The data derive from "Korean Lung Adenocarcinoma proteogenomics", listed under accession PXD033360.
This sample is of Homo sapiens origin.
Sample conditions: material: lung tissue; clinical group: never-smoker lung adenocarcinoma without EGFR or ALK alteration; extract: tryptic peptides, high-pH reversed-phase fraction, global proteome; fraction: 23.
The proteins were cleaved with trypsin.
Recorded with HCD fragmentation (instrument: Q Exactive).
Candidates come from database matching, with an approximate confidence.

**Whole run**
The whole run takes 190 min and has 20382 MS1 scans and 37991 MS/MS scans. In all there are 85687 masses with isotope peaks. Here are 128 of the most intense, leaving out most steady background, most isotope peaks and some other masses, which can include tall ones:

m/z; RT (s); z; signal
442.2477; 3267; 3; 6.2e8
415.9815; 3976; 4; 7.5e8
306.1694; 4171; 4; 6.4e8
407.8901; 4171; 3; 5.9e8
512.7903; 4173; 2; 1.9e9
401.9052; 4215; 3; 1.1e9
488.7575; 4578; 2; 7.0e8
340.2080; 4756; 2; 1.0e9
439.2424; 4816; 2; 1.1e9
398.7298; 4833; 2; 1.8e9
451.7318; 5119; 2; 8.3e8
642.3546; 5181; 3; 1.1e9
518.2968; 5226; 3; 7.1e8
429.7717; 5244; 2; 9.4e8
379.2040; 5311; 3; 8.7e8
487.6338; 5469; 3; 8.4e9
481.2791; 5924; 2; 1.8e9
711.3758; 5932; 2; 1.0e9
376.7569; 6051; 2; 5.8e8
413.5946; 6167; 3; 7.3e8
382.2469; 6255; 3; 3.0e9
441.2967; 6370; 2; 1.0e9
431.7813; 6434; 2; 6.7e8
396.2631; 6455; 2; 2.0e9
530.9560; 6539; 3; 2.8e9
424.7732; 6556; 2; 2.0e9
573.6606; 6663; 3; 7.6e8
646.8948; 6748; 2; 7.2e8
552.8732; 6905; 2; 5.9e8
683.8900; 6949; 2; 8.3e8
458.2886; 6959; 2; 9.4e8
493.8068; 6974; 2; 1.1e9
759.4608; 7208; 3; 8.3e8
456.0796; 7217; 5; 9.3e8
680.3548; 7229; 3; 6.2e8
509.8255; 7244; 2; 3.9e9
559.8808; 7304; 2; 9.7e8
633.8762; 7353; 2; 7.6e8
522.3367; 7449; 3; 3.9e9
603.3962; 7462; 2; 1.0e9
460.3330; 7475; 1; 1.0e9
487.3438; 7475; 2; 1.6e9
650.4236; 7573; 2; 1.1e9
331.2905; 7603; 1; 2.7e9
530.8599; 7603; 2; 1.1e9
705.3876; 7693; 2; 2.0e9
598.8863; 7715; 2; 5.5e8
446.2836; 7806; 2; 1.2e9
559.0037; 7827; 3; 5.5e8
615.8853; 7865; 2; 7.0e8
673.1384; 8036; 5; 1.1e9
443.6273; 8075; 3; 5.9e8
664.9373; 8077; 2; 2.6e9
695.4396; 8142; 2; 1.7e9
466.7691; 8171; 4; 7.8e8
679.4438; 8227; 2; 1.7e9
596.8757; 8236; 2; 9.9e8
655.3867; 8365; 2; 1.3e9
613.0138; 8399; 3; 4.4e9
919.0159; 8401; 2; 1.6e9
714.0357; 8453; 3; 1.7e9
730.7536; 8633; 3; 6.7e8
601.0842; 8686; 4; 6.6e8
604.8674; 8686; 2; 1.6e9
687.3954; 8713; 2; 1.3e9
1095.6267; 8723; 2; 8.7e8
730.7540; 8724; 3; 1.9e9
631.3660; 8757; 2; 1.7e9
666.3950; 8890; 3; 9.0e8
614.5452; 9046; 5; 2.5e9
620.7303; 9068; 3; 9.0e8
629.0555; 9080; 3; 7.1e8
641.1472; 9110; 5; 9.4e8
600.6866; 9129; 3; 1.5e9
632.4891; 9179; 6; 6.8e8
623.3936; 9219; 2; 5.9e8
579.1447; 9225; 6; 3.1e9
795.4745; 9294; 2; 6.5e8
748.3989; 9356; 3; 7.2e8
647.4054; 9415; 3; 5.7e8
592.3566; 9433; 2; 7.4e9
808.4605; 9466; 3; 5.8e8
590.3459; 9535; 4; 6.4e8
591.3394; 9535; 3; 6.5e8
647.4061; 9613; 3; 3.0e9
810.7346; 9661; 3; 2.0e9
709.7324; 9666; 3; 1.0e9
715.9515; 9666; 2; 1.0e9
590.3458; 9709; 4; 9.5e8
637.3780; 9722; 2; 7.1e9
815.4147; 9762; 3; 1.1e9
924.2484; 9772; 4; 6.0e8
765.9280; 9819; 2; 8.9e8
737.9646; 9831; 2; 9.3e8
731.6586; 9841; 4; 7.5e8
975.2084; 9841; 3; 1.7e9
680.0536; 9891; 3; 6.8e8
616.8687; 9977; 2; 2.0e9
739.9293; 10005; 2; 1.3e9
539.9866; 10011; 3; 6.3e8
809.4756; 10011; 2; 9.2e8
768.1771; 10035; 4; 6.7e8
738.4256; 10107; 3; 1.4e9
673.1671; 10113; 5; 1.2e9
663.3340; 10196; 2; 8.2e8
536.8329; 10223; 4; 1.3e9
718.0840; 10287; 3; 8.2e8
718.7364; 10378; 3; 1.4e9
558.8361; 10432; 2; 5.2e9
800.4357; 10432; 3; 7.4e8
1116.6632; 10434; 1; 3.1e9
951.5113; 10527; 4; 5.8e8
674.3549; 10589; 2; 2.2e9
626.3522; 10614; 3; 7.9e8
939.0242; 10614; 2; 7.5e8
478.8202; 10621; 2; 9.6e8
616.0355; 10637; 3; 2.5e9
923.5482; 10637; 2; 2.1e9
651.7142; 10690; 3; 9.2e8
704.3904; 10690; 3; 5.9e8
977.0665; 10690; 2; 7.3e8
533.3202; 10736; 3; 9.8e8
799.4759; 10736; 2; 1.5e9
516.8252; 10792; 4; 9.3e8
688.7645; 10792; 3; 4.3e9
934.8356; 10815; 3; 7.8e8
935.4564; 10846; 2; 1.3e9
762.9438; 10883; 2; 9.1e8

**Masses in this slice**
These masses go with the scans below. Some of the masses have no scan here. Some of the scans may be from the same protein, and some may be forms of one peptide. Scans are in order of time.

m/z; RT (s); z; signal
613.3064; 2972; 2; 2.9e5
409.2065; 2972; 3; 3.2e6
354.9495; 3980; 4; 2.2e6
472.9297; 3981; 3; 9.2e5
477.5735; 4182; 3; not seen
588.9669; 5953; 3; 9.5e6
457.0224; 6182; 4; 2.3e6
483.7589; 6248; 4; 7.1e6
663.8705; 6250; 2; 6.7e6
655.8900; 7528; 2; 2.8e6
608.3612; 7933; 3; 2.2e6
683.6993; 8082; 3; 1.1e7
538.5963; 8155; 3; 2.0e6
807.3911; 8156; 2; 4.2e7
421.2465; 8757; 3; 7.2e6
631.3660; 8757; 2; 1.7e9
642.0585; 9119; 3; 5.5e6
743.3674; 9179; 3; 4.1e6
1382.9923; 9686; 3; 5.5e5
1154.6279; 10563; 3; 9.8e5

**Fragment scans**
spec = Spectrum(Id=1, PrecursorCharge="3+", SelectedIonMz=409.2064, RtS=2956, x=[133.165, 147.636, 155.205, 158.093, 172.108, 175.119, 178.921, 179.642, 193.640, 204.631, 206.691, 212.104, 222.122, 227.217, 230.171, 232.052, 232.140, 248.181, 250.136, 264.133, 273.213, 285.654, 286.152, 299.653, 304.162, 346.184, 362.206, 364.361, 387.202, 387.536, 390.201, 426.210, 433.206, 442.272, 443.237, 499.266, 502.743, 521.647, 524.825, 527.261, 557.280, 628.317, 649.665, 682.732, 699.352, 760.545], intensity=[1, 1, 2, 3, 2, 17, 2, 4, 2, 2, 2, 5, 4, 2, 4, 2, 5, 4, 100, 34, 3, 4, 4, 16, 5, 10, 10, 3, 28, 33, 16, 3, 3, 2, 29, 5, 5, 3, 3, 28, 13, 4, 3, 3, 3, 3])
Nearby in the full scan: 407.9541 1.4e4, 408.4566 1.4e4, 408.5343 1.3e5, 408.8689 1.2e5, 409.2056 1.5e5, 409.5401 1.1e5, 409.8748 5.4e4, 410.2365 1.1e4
Match: [TMT6plex]-C[Carbamidomethyl]HAANPNGR (0.99)
Source protein: Fibrinogen beta chain (FGB, P02675)
Marked peaks:
m/z 175.12: y1
m/z 232.14: y2
m/z 346.18: y3
m/z 443.24: y4
m/z 222.12: y4 2+
m/z 557.28: y5
m/z 628.32: y6
m/z 699.35: y7
m/z 390.20: b1
m/z 527.26: b2
m/z 264.13: b2 2+
m/z 299.65: b3 2+
m/z 158.09: y1-NH3
m/z 426.21: y4-NH3
m/z 362.21: a1
m/z 499.27: a2
m/z 212.10: internal NP
m/z 230.17: intact tag

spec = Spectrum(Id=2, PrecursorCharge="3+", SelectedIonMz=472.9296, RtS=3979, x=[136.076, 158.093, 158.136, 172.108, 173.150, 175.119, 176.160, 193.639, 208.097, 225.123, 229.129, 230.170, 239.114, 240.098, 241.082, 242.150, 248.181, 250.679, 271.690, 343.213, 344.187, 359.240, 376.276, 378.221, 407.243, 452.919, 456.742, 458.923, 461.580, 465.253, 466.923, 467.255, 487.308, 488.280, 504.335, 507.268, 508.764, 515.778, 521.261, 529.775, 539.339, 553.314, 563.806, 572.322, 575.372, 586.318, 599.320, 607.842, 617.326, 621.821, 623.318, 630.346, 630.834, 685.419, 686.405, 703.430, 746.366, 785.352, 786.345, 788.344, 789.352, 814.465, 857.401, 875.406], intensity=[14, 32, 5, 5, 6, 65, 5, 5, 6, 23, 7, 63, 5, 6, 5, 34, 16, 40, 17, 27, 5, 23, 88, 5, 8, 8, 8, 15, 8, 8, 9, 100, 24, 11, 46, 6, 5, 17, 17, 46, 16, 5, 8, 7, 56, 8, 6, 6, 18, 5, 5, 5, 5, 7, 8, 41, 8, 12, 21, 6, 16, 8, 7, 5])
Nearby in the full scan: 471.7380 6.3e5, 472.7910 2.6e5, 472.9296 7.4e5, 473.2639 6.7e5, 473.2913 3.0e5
Match: [TMT6plex]-RREEEELAR (0.99)
Source protein: GRB10-interacting GYF protein 2 (GIGYF2, Q6Y7W6)
Marked peaks:
m/z 175.12: y1
m/z 359.24: y3
m/z 488.28: y4
m/z 617.33: y5
m/z 746.37: y6
m/z 875.41: y7
m/z 193.64: b1 2+
m/z 271.69: b2 2+
m/z 465.25: b5 2+
m/z 529.78: b6 2+
m/z 586.32: b7 2+
m/z 158.09: y1-NH3
m/z 229.13: y2-NH3
m/z 599.32: y5-H2O
m/z 857.40: y7-H2O
m/z 456.74: b5-NH3 2+
m/z 521.26: b6-NH3 2+
m/z 466.92: parent-H2O 3+
m/z 467.26: parent-NH3 3+
m/z 230.17: intact tag

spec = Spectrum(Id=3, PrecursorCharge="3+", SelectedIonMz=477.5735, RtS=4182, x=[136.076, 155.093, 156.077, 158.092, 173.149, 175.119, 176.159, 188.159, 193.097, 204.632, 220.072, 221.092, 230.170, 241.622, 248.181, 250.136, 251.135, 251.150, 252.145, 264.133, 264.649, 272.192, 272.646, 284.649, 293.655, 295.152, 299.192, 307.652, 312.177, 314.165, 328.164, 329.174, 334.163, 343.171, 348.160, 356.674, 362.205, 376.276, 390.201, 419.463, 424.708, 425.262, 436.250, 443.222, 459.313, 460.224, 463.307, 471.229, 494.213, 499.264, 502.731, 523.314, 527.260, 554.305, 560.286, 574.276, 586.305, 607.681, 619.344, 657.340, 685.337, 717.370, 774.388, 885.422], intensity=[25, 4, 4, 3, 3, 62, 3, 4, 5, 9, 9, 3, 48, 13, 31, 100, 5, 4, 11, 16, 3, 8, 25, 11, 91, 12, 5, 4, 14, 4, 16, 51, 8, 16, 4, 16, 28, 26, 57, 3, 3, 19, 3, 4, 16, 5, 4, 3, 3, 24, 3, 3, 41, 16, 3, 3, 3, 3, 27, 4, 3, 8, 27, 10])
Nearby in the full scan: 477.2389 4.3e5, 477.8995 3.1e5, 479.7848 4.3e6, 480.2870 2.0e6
Match: [TMT6plex]-C[Carbamidomethyl]HQGYELHR via the M+2 peak (0.99)
Source protein: EGF-containing fibulin-like extracellular matrix protein 2 (EFEMP2, O95967)
Marked peaks:
m/z 175.12: y1
m/z 312.18: y2
m/z 425.26: y3
m/z 554.31: y4
m/z 717.37: y5
m/z 774.39: y6
m/z 390.20: b1
m/z 527.26: b2
m/z 264.13: b2 2+
m/z 328.16: b3 2+
m/z 356.67: b4 2+
m/z 502.73: b6 2+
m/z 158.09: y1-NH3
m/z 295.15: y2-NH3
m/z 885.42: y7-NH3
m/z 348.16: b4-NH3 2+
m/z 494.21: b6-NH3 2+
m/z 362.21: a1
m/z 499.26: a2
m/z 471.23: parent-NH3 3+
m/z 193.10: internal GY-CO
m/z 221.09: internal GY
m/z 251.15: internal LH
m/z 136.08: immonium Y
m/z 230.17: intact tag

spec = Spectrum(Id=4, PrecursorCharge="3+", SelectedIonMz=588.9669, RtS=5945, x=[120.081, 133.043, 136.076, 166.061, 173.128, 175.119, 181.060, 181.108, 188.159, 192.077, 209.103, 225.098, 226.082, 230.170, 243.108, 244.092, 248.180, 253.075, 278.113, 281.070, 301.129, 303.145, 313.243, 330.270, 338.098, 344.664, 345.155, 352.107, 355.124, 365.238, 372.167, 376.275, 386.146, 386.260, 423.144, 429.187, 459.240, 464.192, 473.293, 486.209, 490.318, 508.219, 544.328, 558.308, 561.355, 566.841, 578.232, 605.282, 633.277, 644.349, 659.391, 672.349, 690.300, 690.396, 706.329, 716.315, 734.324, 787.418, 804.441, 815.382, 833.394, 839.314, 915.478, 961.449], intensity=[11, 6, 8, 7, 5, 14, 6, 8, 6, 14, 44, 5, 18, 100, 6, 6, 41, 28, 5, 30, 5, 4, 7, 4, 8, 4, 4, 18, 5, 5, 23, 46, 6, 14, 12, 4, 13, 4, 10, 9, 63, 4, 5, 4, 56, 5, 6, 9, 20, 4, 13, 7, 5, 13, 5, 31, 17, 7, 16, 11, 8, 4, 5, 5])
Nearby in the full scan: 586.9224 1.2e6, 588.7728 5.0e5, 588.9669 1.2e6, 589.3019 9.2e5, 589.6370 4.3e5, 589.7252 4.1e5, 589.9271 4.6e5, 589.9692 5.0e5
Match: AHYGGFTVQNEANK[TMT6plex] (0.99)
Source protein: Fibrinogen beta chain (FGB, P02675)
Marked peaks:
m/z 376.28: y1
m/z 490.32: y2
m/z 561.36: y3
m/z 690.40: y4
m/z 804.44: y5
m/z 209.10: b2
m/z 372.17: b3
m/z 429.19: b4
m/z 486.21: b5
m/z 633.28: b6
m/z 734.32: b7
m/z 833.39: b8
m/z 961.45: b9
m/z 473.29: y2-NH3
m/z 544.33: y3-NH3
m/z 787.42: y5-NH3
m/z 915.48: y6-NH3
m/z 716.32: b7-H2O
m/z 815.38: b8-H2O
m/z 181.11: a2
m/z 605.28: a6
m/z 706.33: a7
m/z 226.08: internal NE-H2O
m/z 243.11: internal QN
m/z 244.09: internal NE
m/z 278.11: internal YGG
m/z 301.13: internal HY
m/z 120.08: immonium F
m/z 136.08: immonium Y
m/z 230.17: intact tag

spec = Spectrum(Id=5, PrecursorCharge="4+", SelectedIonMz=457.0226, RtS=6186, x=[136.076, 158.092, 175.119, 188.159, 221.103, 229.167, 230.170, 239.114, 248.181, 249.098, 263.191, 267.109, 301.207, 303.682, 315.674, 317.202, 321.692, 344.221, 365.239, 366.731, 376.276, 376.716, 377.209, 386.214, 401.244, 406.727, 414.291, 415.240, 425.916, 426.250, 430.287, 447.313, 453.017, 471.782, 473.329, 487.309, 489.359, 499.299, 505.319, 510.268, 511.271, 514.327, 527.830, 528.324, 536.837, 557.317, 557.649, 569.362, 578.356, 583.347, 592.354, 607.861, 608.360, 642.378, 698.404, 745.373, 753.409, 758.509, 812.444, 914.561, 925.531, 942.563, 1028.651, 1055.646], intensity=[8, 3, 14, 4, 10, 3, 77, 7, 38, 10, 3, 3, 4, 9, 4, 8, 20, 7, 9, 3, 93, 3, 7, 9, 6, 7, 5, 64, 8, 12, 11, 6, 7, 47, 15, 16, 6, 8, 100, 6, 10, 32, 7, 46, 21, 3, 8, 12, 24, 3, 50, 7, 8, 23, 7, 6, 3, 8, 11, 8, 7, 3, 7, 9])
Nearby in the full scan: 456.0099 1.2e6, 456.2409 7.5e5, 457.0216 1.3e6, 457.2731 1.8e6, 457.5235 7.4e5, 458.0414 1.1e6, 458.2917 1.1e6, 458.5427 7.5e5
Match: [TMT6plex]-SLRENLLQHEK[TMT6plex] (0.99)
Source protein: Isoform 5 of 3',5'-cyclic-AMP phosphodiesterase 4D (PDE4D, Q08499-6) (or a close relative)
Marked peaks:
m/z 376.28: y1
m/z 505.32: y2
m/z 642.38: y3
m/z 321.69: y3 2+
m/z 698.40: y9 2+
m/z 317.20: b1
m/z 430.29: b2
m/z 415.24: b5 2+
m/z 942.56: b6
m/z 471.78: b6 2+
m/z 1055.65: b7
m/z 528.32: b7 2+
m/z 592.35: b8 2+
m/z 487.31: y2-H2O
m/z 753.41: y4-NH3
m/z 376.72: y4-H2O 2+
m/z 377.21: y4-NH3 2+
m/z 569.36: b3-NH3
m/z 812.44: b5-NH3
m/z 406.73: b5-NH3 2+
m/z 925.53: b6-NH3
m/z 583.35: b8-H2O 2+
m/z 914.56: a6
m/z 239.11: internal HE-CO
m/z 249.10: internal HE-H2O
m/z 267.11: internal HE
m/z 230.17: intact tag

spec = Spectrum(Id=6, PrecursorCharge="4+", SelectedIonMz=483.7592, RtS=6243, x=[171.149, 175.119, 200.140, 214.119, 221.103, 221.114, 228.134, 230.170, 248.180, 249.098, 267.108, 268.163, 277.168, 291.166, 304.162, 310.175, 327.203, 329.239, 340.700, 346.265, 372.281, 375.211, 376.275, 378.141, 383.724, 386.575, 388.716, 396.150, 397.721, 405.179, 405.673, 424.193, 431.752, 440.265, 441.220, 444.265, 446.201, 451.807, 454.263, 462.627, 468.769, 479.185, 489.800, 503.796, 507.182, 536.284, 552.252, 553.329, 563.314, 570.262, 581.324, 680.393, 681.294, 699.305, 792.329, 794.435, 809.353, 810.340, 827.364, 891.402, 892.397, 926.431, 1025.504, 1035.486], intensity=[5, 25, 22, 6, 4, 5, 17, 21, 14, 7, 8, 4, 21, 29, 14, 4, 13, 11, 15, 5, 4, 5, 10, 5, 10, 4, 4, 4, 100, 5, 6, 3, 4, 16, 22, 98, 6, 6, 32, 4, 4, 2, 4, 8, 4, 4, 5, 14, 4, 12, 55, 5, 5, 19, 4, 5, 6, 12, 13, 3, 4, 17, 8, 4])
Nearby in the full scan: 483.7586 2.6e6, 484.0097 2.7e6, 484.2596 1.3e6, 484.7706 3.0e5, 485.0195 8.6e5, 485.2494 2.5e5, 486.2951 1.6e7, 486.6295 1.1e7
Match: [TMT6plex]-VDHVNLVVQEEHER (0.99)
Source protein: Ras GTPase-activating-like protein IQGAP1 (IQGAP1, P46940)
Marked peaks:
m/z 175.12: y1
m/z 304.16: y2
m/z 441.22: y3
m/z 221.11: y3 2+
m/z 570.26: y4
m/z 699.31: y5
m/z 827.36: y6
m/z 926.43: y7
m/z 1025.50: y8
m/z 329.24: b1
m/z 444.27: b2
m/z 581.32: b3
m/z 291.17: b3 2+
m/z 680.39: b4
m/z 340.70: b4 2+
m/z 794.44: b5
m/z 397.72: b5 2+
m/z 454.26: b6 2+
m/z 503.80: b7 2+
m/z 553.33: b8 2+
m/z 424.19: y3-NH3
m/z 552.25: y4-H2O
m/z 681.29: y5-H2O
m/z 809.35: y6-H2O
m/z 810.34: y6-NH3
m/z 405.18: y6-H2O 2+
m/z 405.67: y6-NH3 2+
m/z 563.31: b3-H2O
m/z 388.72: b5-H2O 2+
m/z 200.14: internal NL-CO
m/z 214.12: internal VN
m/z 228.13: internal NL
m/z 249.10: internal EH-H2O
m/z 267.11: internal EH
m/z 327.20: internal VNL
m/z 378.14: internal EEH-H2O
m/z 396.15: internal EEH
m/z 230.17: intact tag

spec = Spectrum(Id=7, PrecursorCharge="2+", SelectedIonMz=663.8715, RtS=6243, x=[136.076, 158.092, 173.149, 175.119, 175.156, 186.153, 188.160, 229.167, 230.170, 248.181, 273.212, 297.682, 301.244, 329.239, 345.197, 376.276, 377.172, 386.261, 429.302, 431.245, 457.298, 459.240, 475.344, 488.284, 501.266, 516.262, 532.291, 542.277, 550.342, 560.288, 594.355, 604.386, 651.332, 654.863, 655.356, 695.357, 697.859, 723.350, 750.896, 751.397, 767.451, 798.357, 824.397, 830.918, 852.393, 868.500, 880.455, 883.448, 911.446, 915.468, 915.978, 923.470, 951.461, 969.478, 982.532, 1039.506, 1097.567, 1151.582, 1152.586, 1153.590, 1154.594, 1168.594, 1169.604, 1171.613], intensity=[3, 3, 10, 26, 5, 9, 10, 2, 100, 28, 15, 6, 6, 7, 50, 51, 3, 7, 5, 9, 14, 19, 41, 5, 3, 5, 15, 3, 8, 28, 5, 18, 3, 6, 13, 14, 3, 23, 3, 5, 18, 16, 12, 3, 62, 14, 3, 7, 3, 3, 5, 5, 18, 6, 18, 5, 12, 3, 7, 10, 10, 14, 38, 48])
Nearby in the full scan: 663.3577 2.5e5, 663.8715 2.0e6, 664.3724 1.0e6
Match: [TMT6plex]-DNTYEVK[TMT6plex] (0.99)
Source protein: Calreticulin (CALR, P27797)
Marked peaks:
m/z 376.28: y1
m/z 475.34: y2
m/z 604.39: y3
m/z 767.45: y4
m/z 868.50: y5
m/z 982.53: y6
m/z 345.20: b1
m/z 459.24: b2
m/z 560.29: b3
m/z 723.35: b4
m/z 852.39: b5
m/z 951.46: b6
m/z 542.28: b3-H2O
m/z 431.25: a2
m/z 532.29: a3
m/z 695.36: a4
m/z 824.40: a5
m/z 923.47: a6
m/z 654.86: parent-H2O 2+
m/z 655.36: parent-NH3 2+
m/z 136.08: immonium Y
m/z 230.17: intact tag

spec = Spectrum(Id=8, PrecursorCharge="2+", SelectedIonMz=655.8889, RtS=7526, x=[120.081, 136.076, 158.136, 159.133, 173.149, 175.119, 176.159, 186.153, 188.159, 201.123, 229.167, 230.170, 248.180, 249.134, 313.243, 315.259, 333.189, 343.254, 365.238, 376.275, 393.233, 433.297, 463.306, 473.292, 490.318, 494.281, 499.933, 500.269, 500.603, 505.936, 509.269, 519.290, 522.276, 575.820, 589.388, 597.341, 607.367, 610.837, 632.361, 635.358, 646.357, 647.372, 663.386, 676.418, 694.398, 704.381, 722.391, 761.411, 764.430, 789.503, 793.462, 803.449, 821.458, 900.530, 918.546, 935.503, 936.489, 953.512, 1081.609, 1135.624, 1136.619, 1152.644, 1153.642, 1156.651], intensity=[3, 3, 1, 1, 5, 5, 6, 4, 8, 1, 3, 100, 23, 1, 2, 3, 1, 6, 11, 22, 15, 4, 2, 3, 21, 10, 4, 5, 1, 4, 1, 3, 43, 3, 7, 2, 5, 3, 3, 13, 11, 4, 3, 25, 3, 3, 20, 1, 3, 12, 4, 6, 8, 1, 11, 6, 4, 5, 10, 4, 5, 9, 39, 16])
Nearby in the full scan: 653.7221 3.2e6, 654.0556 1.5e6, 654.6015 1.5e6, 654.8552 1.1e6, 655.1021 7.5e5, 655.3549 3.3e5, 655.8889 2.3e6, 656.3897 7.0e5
Match: [TMT6plex]-YQ[Deamidated]ISVNK[TMT6plex] (0.99)
Source protein: Fibrinogen beta chain (FGB, P02675)
Marked peaks:
m/z 376.28: y1
m/z 490.32: y2
m/z 589.39: y3
m/z 676.42: y4
m/z 789.50: y5
m/z 918.55: y6
m/z 393.23: b1
m/z 522.28: b2
m/z 635.36: b3
m/z 722.39: b4
m/z 821.46: b5
m/z 935.50: b6
m/z 473.29: y2-NH3
m/z 900.53: y6-H2O
m/z 704.38: b4-H2O
m/z 803.45: b5-H2O
m/z 365.24: a1
m/z 494.28: a2
m/z 607.37: a3
m/z 694.40: a4
m/z 793.46: a5
m/z 647.37: parent-NH3 2+
m/z 201.12: internal IS
m/z 136.08: immonium Y
m/z 230.17: intact tag

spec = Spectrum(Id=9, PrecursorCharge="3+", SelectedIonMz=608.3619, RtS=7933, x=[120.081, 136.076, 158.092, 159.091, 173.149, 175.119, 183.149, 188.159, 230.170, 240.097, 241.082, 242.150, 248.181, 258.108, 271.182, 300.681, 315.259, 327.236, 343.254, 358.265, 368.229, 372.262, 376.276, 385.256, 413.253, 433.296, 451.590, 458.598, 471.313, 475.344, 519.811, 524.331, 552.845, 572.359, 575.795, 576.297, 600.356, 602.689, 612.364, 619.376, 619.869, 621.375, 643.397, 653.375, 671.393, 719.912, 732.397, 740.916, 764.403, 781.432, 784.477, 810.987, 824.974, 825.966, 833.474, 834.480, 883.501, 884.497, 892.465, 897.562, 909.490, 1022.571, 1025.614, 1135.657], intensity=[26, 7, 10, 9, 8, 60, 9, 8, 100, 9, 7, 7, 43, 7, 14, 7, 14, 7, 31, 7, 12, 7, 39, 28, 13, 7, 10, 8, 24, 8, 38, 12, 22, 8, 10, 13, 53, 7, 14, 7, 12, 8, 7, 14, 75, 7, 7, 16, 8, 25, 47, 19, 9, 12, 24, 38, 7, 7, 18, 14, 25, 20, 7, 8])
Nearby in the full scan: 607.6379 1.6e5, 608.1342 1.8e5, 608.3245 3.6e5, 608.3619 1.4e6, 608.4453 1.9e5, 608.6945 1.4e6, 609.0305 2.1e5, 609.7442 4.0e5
Match: [TMT6plex]-LQEALLQQERPIR (0.99)
Source protein: Fibrinogen beta chain (FGB, P02675)
Marked peaks:
m/z 175.12: y1
m/z 385.26: y3
m/z 271.18: y4 2+
m/z 612.36: y10 2+
m/z 451.59: y11 3+
m/z 740.92: y12 2+
m/z 343.25: b1
m/z 471.31: b2
m/z 600.36: b3
m/z 671.39: b4
m/z 784.48: b5
m/z 897.56: b6
m/z 1025.61: b7
m/z 719.91: b10 2+
m/z 158.09: y1-NH3
m/z 368.23: y3-NH3
m/z 524.33: y4-NH3
m/z 781.43: y6-NH3
m/z 909.49: y7-NH3
m/z 1022.57: y8-NH3
m/z 732.40: y12-NH3 2+
m/z 1135.66: b8-H2O
m/z 315.26: a1
m/z 572.36: a3
m/z 643.40: a4
m/z 602.69: parent-NH3 3+
m/z 240.10: internal QE-H2O
m/z 242.15: internal LQ
m/z 258.11: internal QE
m/z 230.17: intact tag

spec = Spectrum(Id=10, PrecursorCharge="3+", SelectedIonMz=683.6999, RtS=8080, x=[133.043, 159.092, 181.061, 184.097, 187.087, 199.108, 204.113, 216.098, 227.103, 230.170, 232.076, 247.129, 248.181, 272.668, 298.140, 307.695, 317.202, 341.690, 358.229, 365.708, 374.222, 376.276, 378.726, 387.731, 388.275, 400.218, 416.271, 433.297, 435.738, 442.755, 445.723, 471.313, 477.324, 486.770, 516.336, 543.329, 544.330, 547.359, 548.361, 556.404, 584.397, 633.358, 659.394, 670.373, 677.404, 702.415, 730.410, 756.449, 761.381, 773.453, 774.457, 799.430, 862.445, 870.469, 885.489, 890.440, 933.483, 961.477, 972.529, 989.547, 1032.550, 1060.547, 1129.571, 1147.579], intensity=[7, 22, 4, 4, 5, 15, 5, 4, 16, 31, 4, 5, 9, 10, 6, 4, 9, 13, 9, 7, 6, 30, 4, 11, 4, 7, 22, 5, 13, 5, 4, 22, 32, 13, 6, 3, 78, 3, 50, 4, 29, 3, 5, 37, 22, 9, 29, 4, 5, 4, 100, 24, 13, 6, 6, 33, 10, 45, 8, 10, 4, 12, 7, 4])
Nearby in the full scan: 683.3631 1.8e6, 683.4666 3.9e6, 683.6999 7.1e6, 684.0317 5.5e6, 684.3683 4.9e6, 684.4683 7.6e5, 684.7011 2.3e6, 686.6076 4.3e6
Match: [TMT6plex]-SVQWC[Carbamidomethyl]AVSQPEATK[TMT6plex] (0.99)
Source protein: Lactotransferrin (LTF, P02788)
Marked peaks:
m/z 376.28: y1
m/z 477.32: y2
m/z 548.36: y3
m/z 677.40: y4
m/z 774.46: y5
m/z 387.73: y5 2+
m/z 989.55: y7
m/z 317.20: b1
m/z 416.27: b2
m/z 544.33: b3
m/z 730.41: b4
m/z 890.44: b5
m/z 961.48: b6
m/z 1060.55: b7
m/z 1147.58: b8
m/z 659.39: y4-H2O
m/z 756.45: y5-H2O
m/z 378.73: y5-H2O 2+
m/z 885.49: y6-NH3
m/z 442.76: y6-H2O 2+
m/z 972.53: y7-NH3
m/z 1129.57: b8-H2O
m/z 388.28: a2
m/z 516.34: a3
m/z 702.42: a4
m/z 862.45: a5
m/z 933.48: a6
m/z 1032.55: a7
m/z 199.11: internal PE-CO
m/z 216.10: internal SQ
m/z 227.10: internal PE
m/z 232.08: internal C[Carbamidomethyl]A
m/z 298.14: internal PEA
m/z 133.04: immonium C(cam)
m/z 159.09: immonium W
m/z 230.17: intact tag

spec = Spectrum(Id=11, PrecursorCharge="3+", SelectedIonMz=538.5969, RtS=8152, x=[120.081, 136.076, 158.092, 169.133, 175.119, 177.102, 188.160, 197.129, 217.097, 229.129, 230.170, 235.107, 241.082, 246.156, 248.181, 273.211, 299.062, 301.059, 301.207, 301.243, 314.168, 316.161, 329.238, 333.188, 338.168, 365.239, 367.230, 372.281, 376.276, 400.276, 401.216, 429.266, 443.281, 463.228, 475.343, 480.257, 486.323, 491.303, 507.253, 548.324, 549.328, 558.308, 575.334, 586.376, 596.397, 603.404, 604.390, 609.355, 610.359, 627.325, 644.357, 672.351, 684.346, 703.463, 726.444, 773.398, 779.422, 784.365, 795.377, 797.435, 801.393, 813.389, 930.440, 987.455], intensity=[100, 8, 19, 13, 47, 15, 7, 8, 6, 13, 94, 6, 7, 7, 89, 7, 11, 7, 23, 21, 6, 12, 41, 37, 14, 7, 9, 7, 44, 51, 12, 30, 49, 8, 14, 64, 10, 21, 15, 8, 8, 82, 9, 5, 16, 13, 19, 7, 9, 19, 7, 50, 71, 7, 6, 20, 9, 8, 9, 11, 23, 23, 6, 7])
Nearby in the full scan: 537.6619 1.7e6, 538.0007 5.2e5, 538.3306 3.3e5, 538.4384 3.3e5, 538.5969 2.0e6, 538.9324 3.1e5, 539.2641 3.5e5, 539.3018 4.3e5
Match: [TMT6plex]-VNDNEEGFFSAR (0.99)
Source protein: Fibrinogen beta chain (FGB, P02675)
Marked peaks:
m/z 175.12: y1
m/z 246.16: y2
m/z 333.19: y3
m/z 480.26: y4
m/z 627.33: y5
m/z 314.17: y5 2+
m/z 684.35: y6
m/z 813.39: y7
m/z 329.24: b1
m/z 443.28: b2
m/z 558.31: b3
m/z 672.35: b4
m/z 801.39: b5
m/z 930.44: b6
m/z 987.46: b7
m/z 158.09: y1-NH3
m/z 229.13: y2-NH3
m/z 316.16: y3-NH3
m/z 463.23: y4-NH3
m/z 795.38: y7-H2O
m/z 784.37: b5-NH3
m/z 301.24: a1
m/z 644.36: a4
m/z 773.40: a5
m/z 217.10: internal FS-H2O
m/z 235.11: internal FS
m/z 120.08: immonium F
m/z 230.17: intact tag

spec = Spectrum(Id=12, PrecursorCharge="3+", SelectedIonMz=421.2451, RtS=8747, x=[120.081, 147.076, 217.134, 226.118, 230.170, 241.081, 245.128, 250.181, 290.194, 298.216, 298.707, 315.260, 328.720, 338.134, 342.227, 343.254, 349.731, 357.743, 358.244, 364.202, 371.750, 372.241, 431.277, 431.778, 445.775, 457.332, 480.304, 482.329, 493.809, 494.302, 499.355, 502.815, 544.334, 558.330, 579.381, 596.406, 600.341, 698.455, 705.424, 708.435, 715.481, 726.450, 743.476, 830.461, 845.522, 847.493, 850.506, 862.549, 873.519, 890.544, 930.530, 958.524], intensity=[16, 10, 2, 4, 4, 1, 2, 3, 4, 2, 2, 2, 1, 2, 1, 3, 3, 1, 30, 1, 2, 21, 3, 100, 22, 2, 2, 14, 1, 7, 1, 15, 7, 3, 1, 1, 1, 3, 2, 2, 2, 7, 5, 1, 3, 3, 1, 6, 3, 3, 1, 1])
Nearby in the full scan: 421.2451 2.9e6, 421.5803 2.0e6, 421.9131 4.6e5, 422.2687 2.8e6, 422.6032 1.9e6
Match: [TMT6plex]-IRPFFPQQ (0.99)
Source protein: Fibrinogen beta chain (FGB, P02675)
Marked peaks:
m/z 147.08: y1
m/z 343.25: b1
m/z 499.36: b2
m/z 250.18: b2 2+
m/z 596.41: b3
m/z 298.71: b3 2+
m/z 743.48: b4
m/z 372.24: b4 2+
m/z 890.54: b5
m/z 445.78: b5 2+
m/z 494.30: b6 2+
m/z 558.33: b7 2+
m/z 482.33: b2-NH3
m/z 579.38: b3-NH3
m/z 290.19: b3-NH3 2+
m/z 726.45: b4-NH3
m/z 873.52: b5-NH3
m/z 315.26: a1
m/z 715.48: a4
m/z 862.55: a5
m/z 120.08: immonium F
m/z 230.17: intact tag

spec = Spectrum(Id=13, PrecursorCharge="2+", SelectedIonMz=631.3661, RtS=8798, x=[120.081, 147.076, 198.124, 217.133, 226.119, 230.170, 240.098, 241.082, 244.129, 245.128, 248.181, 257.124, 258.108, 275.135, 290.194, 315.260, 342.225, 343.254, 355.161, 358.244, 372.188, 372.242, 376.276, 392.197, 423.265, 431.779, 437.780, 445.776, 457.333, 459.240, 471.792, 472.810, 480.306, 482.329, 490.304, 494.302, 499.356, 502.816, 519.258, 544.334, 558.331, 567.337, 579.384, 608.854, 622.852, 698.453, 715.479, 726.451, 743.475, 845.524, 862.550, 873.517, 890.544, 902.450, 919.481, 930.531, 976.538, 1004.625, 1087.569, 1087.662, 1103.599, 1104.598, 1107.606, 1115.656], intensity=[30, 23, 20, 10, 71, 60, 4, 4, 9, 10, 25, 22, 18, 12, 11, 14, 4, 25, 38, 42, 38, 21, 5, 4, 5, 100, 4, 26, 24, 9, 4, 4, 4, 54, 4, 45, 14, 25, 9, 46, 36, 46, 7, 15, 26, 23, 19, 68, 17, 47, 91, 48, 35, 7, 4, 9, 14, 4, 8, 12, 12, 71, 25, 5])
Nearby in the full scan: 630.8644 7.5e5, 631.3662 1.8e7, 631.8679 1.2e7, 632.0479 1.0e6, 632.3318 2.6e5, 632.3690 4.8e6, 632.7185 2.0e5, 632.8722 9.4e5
Same neutral mass as scan 12, at another charge. The peaks in common include that scan's b2, b4, b4 2+, b5, b5 2+, b6 2+, b7 2+ and y1.
Match: [TMT6plex]-IRPFFPQQ (0.99)
Source protein: Fibrinogen beta chain (FGB, P02675)
Marked peaks:
m/z 147.08: y1
m/z 275.14: y2
m/z 372.19: y3
m/z 519.26: y4
m/z 919.48: y7
m/z 343.25: b1
m/z 499.36: b2
m/z 743.48: b4
m/z 372.24: b4 2+
m/z 890.54: b5
m/z 445.78: b5 2+
m/z 494.30: b6 2+
m/z 1115.66: b7
m/z 558.33: b7 2+
m/z 257.12: y2-H2O
m/z 258.11: y2-NH3
m/z 355.16: y3-NH3
m/z 902.45: y7-NH3
m/z 482.33: b2-NH3
m/z 579.38: b3-NH3
m/z 726.45: b4-NH3
m/z 873.52: b5-NH3
m/z 315.26: a1
m/z 715.48: a4
m/z 862.55: a5
m/z 1087.66: a7
m/z 622.85: parent-NH3 2+
m/z 198.12: internal PQ-CO
m/z 217.13: internal PF-CO
m/z 226.12: internal PQ
m/z 245.13: internal PF
m/z 392.20: internal PFF
m/z 120.08: immonium F
m/z 230.17: intact tag

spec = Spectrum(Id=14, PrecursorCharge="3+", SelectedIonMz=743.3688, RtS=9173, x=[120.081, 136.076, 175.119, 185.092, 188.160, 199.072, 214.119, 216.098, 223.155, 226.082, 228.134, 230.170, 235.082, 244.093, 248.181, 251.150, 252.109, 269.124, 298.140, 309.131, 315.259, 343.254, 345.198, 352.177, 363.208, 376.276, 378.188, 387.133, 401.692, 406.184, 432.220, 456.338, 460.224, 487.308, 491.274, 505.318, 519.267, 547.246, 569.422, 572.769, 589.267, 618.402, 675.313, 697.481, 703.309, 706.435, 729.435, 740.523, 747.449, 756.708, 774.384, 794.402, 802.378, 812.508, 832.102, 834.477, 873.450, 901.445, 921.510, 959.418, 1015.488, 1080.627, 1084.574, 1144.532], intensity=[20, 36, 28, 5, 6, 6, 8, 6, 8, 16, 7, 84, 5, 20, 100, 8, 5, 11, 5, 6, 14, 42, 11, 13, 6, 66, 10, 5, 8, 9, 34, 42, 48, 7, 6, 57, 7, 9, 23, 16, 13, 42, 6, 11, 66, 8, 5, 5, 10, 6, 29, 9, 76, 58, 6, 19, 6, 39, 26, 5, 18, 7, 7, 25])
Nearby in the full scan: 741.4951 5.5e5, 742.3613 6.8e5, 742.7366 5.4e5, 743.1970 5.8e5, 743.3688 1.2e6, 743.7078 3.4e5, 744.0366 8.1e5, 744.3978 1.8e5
Match: [TMT6plex]-DN[Deamidated]ENVVNEYSSELEK[TMT6plex] (0.99)
Source protein: Fibrinogen beta chain (FGB, P02675)
Marked peaks:
m/z 376.28: y1
m/z 505.32: y2
m/z 618.40: y3
m/z 747.45: y4
m/z 834.48: y5
m/z 921.51: y6
m/z 1084.57: y7
m/z 345.20: b1
m/z 460.22: b2
m/z 589.27: b3
m/z 703.31: b4
m/z 802.38: b5
m/z 901.45: b6
m/z 1015.49: b7
m/z 1144.53: b8
m/z 487.31: y2-H2O
m/z 729.44: y4-H2O
m/z 675.31: a4
m/z 774.38: a5
m/z 873.45: a6
m/z 214.12: internal NV
m/z 216.10: internal EN-CO
m/z 226.08: internal EN-H2O
m/z 244.09: internal EN
m/z 136.08: immonium Y
m/z 230.17: intact tag

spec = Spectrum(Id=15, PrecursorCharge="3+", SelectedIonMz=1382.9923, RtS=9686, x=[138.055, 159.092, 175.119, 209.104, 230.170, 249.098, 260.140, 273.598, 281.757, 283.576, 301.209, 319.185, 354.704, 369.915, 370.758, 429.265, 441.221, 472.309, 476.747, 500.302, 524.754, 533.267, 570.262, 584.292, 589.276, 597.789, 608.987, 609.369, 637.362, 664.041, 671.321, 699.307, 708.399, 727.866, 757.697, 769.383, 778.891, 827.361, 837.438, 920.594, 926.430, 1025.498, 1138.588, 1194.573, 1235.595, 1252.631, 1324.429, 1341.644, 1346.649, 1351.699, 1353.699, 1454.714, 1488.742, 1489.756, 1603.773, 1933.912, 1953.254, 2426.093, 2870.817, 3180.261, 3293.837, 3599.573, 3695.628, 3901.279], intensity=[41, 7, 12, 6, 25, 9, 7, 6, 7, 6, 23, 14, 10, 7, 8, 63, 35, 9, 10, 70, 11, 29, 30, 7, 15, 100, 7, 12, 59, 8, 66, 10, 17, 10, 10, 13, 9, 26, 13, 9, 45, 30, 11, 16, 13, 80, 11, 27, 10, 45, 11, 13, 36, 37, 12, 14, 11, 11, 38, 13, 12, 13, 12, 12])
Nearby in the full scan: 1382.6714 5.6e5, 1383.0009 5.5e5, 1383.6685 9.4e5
Match: [TMT6plex]-AQAHAENNEFITWN[Deamidated]DIQAC[Carbamidomethyl]VDHVNLVVQEEHER via the M+1 peak (0.45); [TMT6plex]-AQAHAENNEFITWNDIQAC[Carbamidomethyl]VDHVNLVVQEEHER via the M+2 peak (0.25); [TMT6plex]-AQAHAENNEFITWNDIQ[Deamidated]AC[Carbamidomethyl]VDHVNLVVQEEHER via the M+1 peak (0.20)
Source protein: Ras GTPase-activating-like protein IQGAP1 (IQGAP1, P46940)
Marked peaks, assuming the first:
m/z 175.12: y1
m/z 441.22: y3
m/z 570.26: y4
m/z 699.31: y5
m/z 827.36: y6
m/z 926.43: y7
m/z 1025.50: y8
m/z 1138.59: y9
m/z 1252.63: y10
m/z 1351.70: y11
m/z 1488.74: y12
m/z 1603.77: y13
m/z 1933.91: y16
m/z 301.21: b1
m/z 429.27: b2
m/z 500.30: b3
m/z 637.36: b4
m/z 319.19: b4 2+
m/z 708.40: b5
m/z 354.70: b5 2+
m/z 837.44: b6
m/z 533.27: b8 2+
m/z 1194.57: b9
m/z 597.79: b9 2+
m/z 1341.64: b10
m/z 671.32: b10 2+
m/z 1454.71: b11
m/z 727.87: b11 2+
m/z 1235.60: y10-NH3
m/z 524.75: b8-NH3 2+
m/z 589.28: b9-NH3 2+
m/z 769.38: b12-H2O 2+
m/z 2426.09: b19-H2O
m/z 472.31: a3
m/z 609.37: a4
m/z 209.10: internal AH
m/z 159.09: immonium W
m/z 230.17: intact tag
m/z 1489.76: y12 M+1

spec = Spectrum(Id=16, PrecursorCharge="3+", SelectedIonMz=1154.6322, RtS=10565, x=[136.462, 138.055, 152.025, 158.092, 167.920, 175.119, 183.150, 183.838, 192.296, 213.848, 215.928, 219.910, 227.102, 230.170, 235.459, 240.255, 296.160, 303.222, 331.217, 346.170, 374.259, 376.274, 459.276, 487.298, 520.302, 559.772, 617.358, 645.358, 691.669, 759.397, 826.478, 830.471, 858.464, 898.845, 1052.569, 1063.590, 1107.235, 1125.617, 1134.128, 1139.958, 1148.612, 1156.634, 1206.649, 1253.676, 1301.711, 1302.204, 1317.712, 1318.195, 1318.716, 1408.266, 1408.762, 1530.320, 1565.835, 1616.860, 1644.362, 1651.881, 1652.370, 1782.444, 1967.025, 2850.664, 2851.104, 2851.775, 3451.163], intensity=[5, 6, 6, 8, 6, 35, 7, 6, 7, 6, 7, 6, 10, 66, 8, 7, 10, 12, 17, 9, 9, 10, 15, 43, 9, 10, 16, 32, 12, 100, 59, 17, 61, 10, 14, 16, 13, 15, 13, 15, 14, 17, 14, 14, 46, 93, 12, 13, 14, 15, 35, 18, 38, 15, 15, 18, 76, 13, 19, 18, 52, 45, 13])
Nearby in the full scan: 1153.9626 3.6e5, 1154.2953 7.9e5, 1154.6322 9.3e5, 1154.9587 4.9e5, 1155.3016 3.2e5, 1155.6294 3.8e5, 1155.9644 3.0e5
Match: [TMT6plex]-TAGWNVPIGTLRPFLNWTGPPEPIEAAVAR via the M+2 peak (0.45); [TMT6plex]-TAGWNVPIGTLRPFLN[Deamidated]WTGPPEPIEAAVAR via the M+1 peak (0.45)
Source protein: Lactotransferrin (LTF, P02788)
Marked peaks, assuming the first:
m/z 175.12: y1
m/z 487.30: y5
m/z 826.48: y8
m/z 1052.57: y10
m/z 1206.65: y12
m/z 1301.71: y24 2+
m/z 1408.27: y26 2+
m/z 331.22: b1
m/z 459.28: b3
m/z 645.36: b4
m/z 759.40: b5
m/z 858.46: b6
m/z 1125.62: b9
m/z 1317.71: b22 2+
m/z 158.09: y1-NH3
m/z 303.22: a1
m/z 374.26: a2
m/z 617.36: a4
m/z 830.47: a6
m/z 230.17: intact tag
m/z 1302.20: y24 2+ M+1
m/z 1408.76: y26 2+ M+1

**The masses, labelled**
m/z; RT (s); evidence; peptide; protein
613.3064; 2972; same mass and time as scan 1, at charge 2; [TMT6plex]-C[Carbamidomethyl]HAANPNGR; FGB
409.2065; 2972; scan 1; [TMT6plex]-C[Carbamidomethyl]HAANPNGR; FGB
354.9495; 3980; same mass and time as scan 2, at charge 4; [TMT6plex]-RREEEELAR; GIGYF2
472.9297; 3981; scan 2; [TMT6plex]-RREEEELAR; GIGYF2
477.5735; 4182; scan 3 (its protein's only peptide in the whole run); [TMT6plex]-C[Carbamidomethyl]HQGYELHR via the M+2 peak; EFEMP2 (rests on one peptide)
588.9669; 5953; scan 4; AHYGGFTVQNEANK[TMT6plex]; FGB
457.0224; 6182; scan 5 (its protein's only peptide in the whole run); [TMT6plex]-SLRENLLQHEK[TMT6plex]; PDE4D (or a close relative) (rests on one peptide)
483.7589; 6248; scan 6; [TMT6plex]-VDHVNLVVQEEHER; IQGAP1
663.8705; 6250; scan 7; [TMT6plex]-DNTYEVK[TMT6plex]; CALR
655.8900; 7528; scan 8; [TMT6plex]-YQ[Deamidated]ISVNK[TMT6plex]; FGB
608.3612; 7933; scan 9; [TMT6plex]-LQEALLQQERPIR; FGB
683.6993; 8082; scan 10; [TMT6plex]-SVQWC[Carbamidomethyl]AVSQPEATK[TMT6plex]; LTF
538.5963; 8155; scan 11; [TMT6plex]-VNDNEEGFFSAR; FGB
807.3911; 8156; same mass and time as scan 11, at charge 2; [TMT6plex]-VNDNEEGFFSAR; FGB
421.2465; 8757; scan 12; [TMT6plex]-IRPFFPQQ; FGB
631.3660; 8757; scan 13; [TMT6plex]-IRPFFPQQ; FGB
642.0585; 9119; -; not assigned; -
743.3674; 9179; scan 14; [TMT6plex]-DN[Deamidated]ENVVNEYSSELEK[TMT6plex]; FGB
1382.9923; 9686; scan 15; [TMT6plex]-AQAHAENNEFITWN[Deamidated]DIQAC[Carbamidomethyl]VDHVNLVVQEEHER via the M+1 peak (uncertain); IQGAP1
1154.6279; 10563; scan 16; [TMT6plex]-TAGWNVPIGTLRPFLNWTGPPEPIEAAVAR via the M+2 peak (uncertain); LTF

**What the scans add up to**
- Scans 1, 4, 8, 9, 11, 12, 13 and 14: 7 peptides of Fibrinogen beta chain (FGB, P02675). These scans cover residues 33-44, 112-124, 164-178, 354-374, 437-445 and 484-491 of its 491 residues.
- Scans 6 and 15: 2 peptides of Ras GTPase-activating-like protein IQGAP1 (IQGAP1, P46940). These scans cover residues 506-538 of its 1657 residues.
- Scans 10 and 16: 2 peptides of Lactotransferrin (LTF, P02788). These scans cover residues 24-37 and 141-170 of its 710 residues.